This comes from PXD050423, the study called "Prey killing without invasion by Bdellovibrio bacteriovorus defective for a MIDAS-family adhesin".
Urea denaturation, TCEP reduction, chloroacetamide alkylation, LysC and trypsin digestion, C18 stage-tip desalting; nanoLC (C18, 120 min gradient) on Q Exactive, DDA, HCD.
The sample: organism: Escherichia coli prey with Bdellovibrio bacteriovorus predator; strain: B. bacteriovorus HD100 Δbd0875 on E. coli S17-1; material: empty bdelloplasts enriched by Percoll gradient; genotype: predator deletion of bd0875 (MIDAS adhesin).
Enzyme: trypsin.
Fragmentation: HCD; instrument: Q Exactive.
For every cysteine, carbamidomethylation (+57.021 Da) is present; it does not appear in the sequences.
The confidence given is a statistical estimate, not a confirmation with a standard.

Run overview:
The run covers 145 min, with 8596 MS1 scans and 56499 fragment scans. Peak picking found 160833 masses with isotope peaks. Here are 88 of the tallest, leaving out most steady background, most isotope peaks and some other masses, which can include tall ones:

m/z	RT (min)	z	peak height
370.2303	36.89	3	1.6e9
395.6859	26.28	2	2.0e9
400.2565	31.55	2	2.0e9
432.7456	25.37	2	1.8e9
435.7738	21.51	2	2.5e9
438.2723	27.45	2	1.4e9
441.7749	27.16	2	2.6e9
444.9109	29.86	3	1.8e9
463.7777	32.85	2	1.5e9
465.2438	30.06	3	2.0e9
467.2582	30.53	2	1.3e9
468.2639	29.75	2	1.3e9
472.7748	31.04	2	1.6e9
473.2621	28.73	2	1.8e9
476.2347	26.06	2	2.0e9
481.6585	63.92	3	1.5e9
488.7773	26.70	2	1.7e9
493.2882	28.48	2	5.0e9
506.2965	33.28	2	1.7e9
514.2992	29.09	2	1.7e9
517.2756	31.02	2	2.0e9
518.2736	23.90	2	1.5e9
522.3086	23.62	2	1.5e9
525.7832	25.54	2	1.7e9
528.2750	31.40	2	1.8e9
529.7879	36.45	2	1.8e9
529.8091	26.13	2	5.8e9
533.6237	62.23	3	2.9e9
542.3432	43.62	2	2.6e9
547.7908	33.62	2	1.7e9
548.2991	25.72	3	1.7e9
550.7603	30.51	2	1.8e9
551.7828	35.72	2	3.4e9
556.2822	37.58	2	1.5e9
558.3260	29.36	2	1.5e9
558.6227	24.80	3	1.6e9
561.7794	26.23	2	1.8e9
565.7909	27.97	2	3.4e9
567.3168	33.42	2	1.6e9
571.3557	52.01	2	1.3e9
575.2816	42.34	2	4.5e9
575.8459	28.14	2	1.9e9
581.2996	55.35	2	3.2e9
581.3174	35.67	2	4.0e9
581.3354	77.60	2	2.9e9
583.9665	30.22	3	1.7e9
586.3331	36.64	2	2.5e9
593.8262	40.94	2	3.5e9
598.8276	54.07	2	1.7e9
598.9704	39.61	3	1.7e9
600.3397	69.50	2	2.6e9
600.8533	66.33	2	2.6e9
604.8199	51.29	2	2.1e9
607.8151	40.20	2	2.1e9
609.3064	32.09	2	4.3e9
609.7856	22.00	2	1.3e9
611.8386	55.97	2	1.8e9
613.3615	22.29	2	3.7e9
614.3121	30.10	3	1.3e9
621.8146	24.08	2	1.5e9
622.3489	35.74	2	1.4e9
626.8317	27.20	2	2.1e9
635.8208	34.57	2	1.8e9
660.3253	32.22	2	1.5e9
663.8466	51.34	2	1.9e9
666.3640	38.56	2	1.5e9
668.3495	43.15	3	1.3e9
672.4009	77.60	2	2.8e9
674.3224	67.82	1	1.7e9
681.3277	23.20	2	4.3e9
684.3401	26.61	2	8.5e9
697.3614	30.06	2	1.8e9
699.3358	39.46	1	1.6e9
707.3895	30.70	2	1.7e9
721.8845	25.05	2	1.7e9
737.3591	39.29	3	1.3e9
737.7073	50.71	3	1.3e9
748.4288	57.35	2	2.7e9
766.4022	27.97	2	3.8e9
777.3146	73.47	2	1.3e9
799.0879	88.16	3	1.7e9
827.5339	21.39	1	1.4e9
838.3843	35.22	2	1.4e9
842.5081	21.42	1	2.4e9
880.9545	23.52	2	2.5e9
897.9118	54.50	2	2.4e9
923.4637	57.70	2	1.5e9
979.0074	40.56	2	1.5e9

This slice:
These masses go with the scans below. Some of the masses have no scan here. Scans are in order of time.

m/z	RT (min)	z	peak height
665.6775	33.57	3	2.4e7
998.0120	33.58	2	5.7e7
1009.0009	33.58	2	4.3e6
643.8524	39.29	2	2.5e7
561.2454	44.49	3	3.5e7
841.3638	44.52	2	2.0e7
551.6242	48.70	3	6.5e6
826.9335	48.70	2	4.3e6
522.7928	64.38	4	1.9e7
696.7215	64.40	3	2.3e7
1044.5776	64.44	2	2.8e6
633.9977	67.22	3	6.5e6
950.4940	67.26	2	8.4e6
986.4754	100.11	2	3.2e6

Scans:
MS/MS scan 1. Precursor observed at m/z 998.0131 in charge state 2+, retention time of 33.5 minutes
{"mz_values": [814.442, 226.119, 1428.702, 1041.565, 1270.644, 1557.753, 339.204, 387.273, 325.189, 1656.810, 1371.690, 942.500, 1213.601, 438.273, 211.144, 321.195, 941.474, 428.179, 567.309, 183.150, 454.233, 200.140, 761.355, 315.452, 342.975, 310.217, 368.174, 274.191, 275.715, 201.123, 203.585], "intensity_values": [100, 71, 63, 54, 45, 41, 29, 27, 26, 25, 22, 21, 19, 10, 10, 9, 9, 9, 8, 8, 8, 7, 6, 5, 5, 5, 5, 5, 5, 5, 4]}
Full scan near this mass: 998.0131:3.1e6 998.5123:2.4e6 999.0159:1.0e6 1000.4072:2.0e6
Potential peptides:
  LPQVEGTGGDVQPSQDLVR | 0.99
Fragment ions:
y7 814.44
PQ internal 226.12
y14 1428.70
y9 1041.57
y12 1270.64
y15 1557.75
b3 339.20
y3 387.27
PQV internal 325.19
y16 1656.81
y13 1371.69
y8 942.50
y11 1213.60
b4 438.27
b2 211.14
b3-H2O 321.20
y18^2 941.47
PSQD internal 428.18
b5 567.31
a2 183.15
PQVE internal 454.23
y2 274.19

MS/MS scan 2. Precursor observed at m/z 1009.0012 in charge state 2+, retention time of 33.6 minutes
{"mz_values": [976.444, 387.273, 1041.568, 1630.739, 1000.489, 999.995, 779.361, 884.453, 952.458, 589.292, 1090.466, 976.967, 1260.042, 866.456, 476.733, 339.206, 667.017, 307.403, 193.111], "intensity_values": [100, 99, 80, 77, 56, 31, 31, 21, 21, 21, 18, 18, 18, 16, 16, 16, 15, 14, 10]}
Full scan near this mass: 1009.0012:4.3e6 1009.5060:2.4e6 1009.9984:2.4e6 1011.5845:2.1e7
Potential peptides:
  LPQVEGTGGDVQPSQDLVR + a sodium ion in place of a proton (+21.982 Da) (site open) | 0.40
Fragment ions:
b10 976.44
y3 387.27
y9 1041.57
b16 1630.74
prec-NH3^2 1000.49
prec-H2O^2 1000.00
y18^2 952.46
b5 589.29
b3 339.21

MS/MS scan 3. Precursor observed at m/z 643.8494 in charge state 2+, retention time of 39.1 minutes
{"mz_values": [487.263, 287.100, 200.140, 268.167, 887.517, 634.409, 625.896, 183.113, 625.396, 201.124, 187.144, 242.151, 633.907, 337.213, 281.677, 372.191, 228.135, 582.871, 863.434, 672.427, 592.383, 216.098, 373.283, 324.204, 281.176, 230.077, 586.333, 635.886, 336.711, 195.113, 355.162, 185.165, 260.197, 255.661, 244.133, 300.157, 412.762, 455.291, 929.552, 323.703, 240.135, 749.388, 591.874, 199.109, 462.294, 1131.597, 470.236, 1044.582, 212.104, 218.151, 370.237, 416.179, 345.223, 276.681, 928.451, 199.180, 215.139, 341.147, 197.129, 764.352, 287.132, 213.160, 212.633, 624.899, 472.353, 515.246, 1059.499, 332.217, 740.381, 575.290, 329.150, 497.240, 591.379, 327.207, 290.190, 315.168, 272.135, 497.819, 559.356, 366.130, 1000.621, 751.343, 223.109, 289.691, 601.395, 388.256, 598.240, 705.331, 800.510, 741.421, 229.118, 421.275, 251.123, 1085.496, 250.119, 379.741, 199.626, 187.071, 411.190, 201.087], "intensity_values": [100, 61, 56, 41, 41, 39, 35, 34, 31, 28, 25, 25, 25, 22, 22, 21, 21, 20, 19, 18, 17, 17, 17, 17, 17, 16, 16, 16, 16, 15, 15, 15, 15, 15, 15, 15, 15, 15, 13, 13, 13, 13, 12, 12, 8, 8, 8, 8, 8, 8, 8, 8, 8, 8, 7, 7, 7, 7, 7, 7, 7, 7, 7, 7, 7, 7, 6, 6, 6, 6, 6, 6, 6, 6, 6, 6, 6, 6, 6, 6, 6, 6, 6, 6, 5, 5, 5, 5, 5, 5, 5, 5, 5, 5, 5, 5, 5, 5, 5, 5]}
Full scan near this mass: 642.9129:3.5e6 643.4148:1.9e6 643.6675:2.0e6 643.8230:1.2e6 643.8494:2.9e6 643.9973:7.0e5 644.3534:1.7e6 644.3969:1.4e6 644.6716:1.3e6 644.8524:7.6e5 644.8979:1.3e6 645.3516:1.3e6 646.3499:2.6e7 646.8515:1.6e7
Potential peptides:
  GGGDISQAEVLLK | 0.90
Fragment ions:
b4 287.10
y8 887.52
y6 672.43
y3 373.28
y2 260.20
y4 472.35
y9 1000.62
y5 601.40
b7-NH3 598.24

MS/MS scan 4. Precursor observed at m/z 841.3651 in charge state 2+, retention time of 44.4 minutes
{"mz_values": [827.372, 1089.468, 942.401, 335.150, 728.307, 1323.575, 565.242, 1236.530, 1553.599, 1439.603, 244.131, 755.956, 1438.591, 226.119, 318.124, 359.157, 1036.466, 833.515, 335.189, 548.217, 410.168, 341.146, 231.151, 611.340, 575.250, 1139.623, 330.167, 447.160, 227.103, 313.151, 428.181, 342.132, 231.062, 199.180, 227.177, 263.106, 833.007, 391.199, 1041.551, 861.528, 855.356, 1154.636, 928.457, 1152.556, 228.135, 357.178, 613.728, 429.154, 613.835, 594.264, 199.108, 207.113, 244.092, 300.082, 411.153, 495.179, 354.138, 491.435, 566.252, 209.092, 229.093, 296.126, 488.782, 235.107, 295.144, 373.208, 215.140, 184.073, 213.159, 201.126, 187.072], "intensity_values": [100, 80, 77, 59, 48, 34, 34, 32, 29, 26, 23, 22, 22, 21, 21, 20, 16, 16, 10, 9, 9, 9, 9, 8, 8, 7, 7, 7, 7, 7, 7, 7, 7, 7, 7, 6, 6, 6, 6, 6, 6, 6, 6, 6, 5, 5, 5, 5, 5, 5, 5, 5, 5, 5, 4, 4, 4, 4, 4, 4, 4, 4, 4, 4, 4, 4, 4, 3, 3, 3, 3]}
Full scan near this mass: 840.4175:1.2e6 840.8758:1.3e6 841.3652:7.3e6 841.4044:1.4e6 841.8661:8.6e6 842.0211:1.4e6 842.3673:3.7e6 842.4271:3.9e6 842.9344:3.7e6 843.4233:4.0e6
Potential peptides:
  KDDSFFDVYTECR | 0.99
Fragment ions:
y6 827.37
y8 1089.47
y7 942.40
y2 335.15
y5 728.31
y10 1323.58
y4 565.24
y9 1236.53
y11 iso1 1439.60
b2 244.13
y11 1438.59
b2-H2O 226.12
y2-NH3 318.12
b3 359.16
y4-NH3 548.22
FFD internal 410.17
b3-H2O 341.15
b5-H2O 575.25
b2-NH3 227.10
b7^2 428.18
b3-NH3 342.13
DD internal 231.06
b7 855.36
SF-CO internal 207.11
SF internal 235.11
FF internal 295.14

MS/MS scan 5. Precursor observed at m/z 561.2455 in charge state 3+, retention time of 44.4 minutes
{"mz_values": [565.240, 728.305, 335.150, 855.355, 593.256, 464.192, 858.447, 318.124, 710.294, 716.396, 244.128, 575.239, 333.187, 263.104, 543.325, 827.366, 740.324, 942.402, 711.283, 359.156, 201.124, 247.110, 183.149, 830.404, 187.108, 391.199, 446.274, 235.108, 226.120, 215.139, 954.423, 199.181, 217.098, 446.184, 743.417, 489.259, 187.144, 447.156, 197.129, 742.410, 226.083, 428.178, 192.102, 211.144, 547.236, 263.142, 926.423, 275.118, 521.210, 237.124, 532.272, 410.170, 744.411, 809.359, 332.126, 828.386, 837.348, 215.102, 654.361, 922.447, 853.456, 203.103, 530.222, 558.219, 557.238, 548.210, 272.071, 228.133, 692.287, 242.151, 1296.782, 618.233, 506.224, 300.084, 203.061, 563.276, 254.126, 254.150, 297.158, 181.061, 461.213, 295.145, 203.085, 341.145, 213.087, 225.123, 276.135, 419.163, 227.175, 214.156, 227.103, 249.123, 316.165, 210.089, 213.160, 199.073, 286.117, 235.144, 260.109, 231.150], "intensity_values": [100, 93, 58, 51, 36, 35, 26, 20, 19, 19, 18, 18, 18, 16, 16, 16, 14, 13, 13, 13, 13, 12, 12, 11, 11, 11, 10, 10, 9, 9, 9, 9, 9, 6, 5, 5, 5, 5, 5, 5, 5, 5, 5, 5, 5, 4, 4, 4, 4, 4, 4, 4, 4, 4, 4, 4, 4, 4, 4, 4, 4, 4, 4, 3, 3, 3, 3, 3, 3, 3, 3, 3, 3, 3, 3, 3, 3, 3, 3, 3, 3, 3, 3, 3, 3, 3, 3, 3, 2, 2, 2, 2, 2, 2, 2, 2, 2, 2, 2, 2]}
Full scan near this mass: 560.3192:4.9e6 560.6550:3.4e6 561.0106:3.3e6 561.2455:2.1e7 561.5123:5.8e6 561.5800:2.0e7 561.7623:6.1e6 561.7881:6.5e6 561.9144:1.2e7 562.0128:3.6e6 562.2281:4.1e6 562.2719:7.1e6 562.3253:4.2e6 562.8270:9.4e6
The same neutral mass as scan 4, in a different charge state and at about the same time. Shared peaks include scan 4's b3, b7, b7^2, y2, y4, y5, y6 and y7.
Potential peptides:
  KDDSFFDVYTECR | 0.99
Fragment ions:
y4 565.24
y5 728.31
y2 335.15
b7 855.36
b5 593.26
y3 464.19
y2-NH3 318.12
y5-H2O 710.29
b2 244.13
b5-H2O 575.24
FD internal 263.10
y6 827.37
b6 740.32
y7 942.40
y5-NH3 711.28
b3 359.16
DV-CO internal 187.11
SF internal 235.11
b2-H2O 226.12
b8 954.42
SF-H2O internal 217.10
b4 446.18
b7^2 428.18
y4-H2O 547.24
VY internal 263.14
a8 926.42
FFD internal 410.17
y6-H2O 809.36
b7-H2O 837.35
DV internal 215.10
y4-NH3 548.21
FF internal 295.15
b3-H2O 341.15
b2-NH3 227.10
VY-CO internal 235.14

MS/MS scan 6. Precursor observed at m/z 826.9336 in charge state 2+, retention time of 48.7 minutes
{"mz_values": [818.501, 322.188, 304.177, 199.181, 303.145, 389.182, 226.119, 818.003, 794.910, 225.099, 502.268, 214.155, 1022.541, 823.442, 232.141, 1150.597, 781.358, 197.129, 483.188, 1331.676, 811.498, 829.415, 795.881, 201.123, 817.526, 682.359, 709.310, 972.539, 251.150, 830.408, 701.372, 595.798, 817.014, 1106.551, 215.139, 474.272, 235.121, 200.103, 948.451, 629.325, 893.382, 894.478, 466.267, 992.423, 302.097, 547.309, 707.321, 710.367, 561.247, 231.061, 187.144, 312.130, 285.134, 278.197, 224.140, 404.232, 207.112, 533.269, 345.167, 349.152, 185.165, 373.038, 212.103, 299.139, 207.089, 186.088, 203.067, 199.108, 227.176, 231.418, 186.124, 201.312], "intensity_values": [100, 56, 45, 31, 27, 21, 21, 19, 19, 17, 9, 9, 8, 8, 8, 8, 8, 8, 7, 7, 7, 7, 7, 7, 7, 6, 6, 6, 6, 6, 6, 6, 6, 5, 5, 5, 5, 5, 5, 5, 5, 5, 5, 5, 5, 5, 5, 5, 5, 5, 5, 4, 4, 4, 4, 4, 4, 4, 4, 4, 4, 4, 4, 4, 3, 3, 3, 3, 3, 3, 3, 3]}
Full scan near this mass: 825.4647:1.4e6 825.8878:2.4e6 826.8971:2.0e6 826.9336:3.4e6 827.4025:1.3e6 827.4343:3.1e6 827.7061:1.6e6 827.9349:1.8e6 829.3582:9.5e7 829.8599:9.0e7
Potential peptides:
  AIHPQYLAQQISHF | 0.99
Fragment ions:
b3 322.19
b3-H2O 304.18
y2 303.15
PQY internal 389.18
PQYL internal 502.27
b9 1022.54
b7 823.44
b10 1150.60
y11 1331.68
y7 830.41
y9 1106.55
b8 894.48
b5 547.31
b6 710.37
y2-H2O 285.13

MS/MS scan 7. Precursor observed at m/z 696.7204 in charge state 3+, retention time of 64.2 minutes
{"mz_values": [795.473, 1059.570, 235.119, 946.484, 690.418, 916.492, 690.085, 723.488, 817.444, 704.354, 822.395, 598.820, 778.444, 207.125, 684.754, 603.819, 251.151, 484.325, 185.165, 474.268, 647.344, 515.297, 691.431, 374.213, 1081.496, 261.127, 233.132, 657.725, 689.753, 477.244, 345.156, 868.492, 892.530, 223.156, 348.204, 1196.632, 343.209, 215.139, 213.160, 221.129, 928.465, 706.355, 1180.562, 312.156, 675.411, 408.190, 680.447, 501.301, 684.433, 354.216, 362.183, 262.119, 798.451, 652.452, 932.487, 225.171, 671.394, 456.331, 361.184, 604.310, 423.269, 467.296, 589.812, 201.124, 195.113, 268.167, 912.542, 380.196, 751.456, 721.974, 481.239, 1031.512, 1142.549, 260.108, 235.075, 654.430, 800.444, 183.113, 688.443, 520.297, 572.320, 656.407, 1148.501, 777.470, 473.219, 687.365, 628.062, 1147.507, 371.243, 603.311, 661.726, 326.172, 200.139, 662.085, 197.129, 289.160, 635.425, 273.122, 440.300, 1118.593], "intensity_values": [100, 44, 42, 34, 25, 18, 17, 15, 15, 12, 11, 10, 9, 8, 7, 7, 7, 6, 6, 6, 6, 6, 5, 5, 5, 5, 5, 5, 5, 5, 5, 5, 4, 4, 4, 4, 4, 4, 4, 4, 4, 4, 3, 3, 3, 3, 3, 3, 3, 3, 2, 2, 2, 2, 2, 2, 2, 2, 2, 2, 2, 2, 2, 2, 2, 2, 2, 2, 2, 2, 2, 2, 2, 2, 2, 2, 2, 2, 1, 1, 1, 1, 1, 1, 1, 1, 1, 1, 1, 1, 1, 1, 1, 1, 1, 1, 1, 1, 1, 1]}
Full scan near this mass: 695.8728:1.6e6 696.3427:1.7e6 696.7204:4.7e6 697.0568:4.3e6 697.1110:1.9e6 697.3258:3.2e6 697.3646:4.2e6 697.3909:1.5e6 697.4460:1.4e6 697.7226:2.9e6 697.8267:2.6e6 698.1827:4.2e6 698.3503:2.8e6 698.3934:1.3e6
Potential peptides:
  RITLPVDPHLEITEIADR | 0.99
Fragment ions:
b7 795.47
y9 1059.57
PH internal 235.12
y8 946.48
y7 817.44
y6 704.35
y10^2 598.82
b7-NH3 778.44
PH-CO internal 207.13
HL internal 251.15
b4 484.33
y4 474.27
y11^2 647.34
b9^2 515.30
PHLE internal 477.24
b8 892.53
HL-CO internal 223.16
PHL internal 348.20
y10 1196.63
IT internal 215.14
PVD internal 312.16
b6 680.45
b3-NH3 354.22
HLE-H2O internal 362.18
a6 652.45
a4 456.33
y3 361.18
b4-NH3 467.30
y10-H2O^2 589.81
HLE internal 380.20
b7-H2O 777.47
b3 371.24
y5 603.31
PV internal 197.13
y2-NH3 273.12

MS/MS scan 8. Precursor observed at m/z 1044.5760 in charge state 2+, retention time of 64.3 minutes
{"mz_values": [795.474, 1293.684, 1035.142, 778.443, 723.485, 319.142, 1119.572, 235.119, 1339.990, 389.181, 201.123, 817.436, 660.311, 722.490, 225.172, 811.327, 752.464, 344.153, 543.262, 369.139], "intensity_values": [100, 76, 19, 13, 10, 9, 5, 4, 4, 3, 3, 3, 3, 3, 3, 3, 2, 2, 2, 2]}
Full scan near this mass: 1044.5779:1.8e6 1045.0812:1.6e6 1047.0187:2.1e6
Potential peptides:
  RITLPVDPHLEITEIADR | 0.60
Fragment ions:
b7 795.47
y11 1293.68
b7-NH3 778.44
PH internal 235.12
y7 817.44
y3-NH3 344.15

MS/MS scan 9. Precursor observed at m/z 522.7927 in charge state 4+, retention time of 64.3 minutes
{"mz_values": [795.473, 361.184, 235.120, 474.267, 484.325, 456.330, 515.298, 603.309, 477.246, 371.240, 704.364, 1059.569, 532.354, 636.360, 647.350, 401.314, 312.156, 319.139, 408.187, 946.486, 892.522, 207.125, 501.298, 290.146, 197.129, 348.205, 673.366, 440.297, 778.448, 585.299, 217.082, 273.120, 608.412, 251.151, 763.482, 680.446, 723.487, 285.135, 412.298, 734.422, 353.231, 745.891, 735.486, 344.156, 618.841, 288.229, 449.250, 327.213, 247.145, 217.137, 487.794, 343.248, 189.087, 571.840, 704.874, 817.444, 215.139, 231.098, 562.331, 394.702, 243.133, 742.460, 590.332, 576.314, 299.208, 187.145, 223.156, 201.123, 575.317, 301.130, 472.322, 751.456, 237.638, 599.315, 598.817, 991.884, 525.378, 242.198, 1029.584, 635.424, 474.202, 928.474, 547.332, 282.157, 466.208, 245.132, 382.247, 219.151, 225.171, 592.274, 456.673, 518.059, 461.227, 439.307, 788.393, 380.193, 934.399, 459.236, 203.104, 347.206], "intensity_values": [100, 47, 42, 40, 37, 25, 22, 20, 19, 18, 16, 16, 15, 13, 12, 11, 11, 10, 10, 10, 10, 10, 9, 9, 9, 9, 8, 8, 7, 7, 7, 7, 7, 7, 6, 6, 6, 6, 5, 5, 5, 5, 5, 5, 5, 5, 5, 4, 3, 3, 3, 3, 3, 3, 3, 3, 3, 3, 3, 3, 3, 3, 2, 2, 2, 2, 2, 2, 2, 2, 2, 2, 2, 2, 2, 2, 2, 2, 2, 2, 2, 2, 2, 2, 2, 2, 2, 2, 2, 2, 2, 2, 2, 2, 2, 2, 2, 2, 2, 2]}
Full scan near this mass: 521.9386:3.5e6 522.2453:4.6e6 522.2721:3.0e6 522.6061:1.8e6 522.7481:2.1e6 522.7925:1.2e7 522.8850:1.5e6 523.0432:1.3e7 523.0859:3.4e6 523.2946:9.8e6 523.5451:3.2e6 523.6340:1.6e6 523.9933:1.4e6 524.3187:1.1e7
The same neutral mass as scan 7, in a different charge state and at about the same time. Shared peaks include scan 7's y4, y5, y6, y7, y8, y9, y10^2 and y11^2.
Potential peptides:
  RITLPVDPHLEITEIADR | 0.99
Fragment ions:
b7 795.47
y3 361.18
PH internal 235.12
y4 474.27
b4 484.33
a4 456.33
b9^2 515.30
y5 603.31
PHLE internal 477.25
b3 371.24
y6 704.36
y9 1059.57
b11^2 636.36
y11^2 647.35
PVD internal 312.16
y8 946.49
b8 892.52
PH-CO internal 207.13
y2 290.15
PV internal 197.13
PHL internal 348.21
b7-NH3 778.45
y5-H2O 585.30
y2-NH3 273.12
HL internal 251.15
b6 680.45
b13-H2O^2 734.42
b3-H2O 353.23
y3-NH3 344.16
a3 343.25
b10^2 571.84
y7 817.44
IT internal 215.14
TE internal 231.10
LE internal 243.13
PHLEI internal 590.33
IT-CO internal 187.15
HL-CO internal 223.16
y4^2 237.64
y10^2 iso1 599.32
y10^2 598.82
a2 242.20
b9 1029.58
y8-H2O 928.47
HLE internal 380.19
TE-CO internal 203.10

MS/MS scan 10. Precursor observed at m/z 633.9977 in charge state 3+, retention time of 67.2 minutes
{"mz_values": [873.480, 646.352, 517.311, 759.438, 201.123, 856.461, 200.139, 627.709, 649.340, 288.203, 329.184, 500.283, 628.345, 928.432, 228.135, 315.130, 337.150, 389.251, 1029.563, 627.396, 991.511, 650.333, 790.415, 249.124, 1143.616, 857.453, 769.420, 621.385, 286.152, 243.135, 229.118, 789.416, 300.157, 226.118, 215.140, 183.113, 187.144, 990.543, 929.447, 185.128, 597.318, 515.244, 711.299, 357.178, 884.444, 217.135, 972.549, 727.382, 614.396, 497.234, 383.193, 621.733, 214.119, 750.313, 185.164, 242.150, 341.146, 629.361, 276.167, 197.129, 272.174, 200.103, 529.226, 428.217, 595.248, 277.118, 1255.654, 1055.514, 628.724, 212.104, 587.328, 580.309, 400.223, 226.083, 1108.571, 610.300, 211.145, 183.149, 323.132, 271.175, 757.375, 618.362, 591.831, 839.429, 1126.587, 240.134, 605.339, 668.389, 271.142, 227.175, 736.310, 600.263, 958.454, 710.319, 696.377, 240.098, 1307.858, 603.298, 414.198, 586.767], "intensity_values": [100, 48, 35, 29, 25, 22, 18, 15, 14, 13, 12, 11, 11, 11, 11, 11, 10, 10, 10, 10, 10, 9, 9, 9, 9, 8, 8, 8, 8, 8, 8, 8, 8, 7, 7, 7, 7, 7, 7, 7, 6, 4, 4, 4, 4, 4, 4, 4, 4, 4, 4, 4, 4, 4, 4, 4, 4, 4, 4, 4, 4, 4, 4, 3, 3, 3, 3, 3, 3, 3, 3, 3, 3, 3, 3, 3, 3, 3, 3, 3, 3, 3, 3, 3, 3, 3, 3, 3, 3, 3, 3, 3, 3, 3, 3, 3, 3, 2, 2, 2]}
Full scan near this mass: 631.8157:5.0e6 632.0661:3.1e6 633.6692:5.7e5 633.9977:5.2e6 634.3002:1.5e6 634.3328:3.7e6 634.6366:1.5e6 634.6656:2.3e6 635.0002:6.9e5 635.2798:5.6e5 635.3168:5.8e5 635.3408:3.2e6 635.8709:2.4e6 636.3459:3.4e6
Potential peptides:
  SLQADLENGVNLEQTIR | 0.99
Fragment ions:
y7 873.48
y5 646.35
y4 517.31
y6 759.44
b2 201.12
y7-NH3 856.46
NL-CO internal 200.14
y2 288.20
b3 329.18
y4-NH3 500.28
y5-H2O 628.35
b9 928.43
NL internal 228.14
QAD internal 315.13
y3 389.25
y9 1029.56
y10 1143.62
LE internal 243.14
DL internal 229.12
ADL internal 300.16
TI internal 215.14
b2-H2O 183.11
TI-CO internal 187.14
b5 515.24
LEN internal 357.18
y8 972.55
b5-H2O 497.23
b4-NH3 383.19
VN internal 214.12
LQ internal 242.15
TI-H2O internal 197.13
QA internal 200.10
LQAD internal 428.22
b4 400.22
y2-NH3 271.18
b7 757.38
y10-NH3 1126.59
NGV internal 271.14
LENG internal 414.20

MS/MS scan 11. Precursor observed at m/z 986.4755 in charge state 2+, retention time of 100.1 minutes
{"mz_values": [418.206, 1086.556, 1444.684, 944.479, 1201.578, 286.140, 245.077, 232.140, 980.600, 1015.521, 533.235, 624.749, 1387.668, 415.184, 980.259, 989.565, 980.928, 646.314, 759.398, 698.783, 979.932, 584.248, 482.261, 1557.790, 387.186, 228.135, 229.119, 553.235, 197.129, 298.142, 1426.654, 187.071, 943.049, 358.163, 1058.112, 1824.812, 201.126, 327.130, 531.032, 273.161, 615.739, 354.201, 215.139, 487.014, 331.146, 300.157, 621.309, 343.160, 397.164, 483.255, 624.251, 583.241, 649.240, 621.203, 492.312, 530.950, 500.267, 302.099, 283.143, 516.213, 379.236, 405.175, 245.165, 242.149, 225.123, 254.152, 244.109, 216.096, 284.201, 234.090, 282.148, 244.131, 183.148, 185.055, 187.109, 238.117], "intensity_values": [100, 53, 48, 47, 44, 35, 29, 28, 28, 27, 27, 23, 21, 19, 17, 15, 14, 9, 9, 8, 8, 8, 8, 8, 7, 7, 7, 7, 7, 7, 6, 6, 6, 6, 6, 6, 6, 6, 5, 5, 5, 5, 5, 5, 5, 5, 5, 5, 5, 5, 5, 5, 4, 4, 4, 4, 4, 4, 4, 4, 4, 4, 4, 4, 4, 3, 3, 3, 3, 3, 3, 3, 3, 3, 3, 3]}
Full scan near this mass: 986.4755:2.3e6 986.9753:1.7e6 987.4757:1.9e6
Potential peptides:
  GLDELGWDAAGQLIDGEGR | 0.99
Fragment ions:
y4 418.21
y11 1086.56
y14 1444.68
y9 944.48
y12 1201.58
b3 286.14
DE internal 245.08
y2 232.14
y10 1015.52
y5 533.24
y13 1387.67
b4 415.18
y6 646.31
y7 759.40
y15 1557.79
a4 387.19
LD internal 229.12
y14-H2O 1426.65
DA internal 187.07
LDE internal 358.16
LD-CO internal 201.13
ELG internal 300.16
DGE internal 302.10
y5-NH3 516.21
QL internal 242.15
GW internal 244.11
ELG-H2O internal 282.15

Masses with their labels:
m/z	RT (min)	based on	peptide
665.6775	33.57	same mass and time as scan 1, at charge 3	LPQVEGTGGDVQPSQDLVR
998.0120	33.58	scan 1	LPQVEGTGGDVQPSQDLVR
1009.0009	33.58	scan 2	LPQVEGTGGDVQPSQDLVR plus a sodium ion in place of a proton (+21.982 Da), site not determined (only a guess)
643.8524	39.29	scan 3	GGGDISQAEVLLK
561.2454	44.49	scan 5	KDDSFFDVYTECR
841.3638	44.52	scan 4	KDDSFFDVYTECR
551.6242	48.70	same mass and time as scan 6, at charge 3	AIHPQYLAQQISHF
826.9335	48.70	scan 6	AIHPQYLAQQISHF
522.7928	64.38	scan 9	RITLPVDPHLEITEIADR
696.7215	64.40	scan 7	RITLPVDPHLEITEIADR
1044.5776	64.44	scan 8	RITLPVDPHLEITEIADR (uncertain)
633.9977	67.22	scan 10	SLQADLENGVNLEQTIR
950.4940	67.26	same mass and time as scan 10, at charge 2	SLQADLENGVNLEQTIR
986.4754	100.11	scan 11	GLDELGWDAAGQLIDGEGR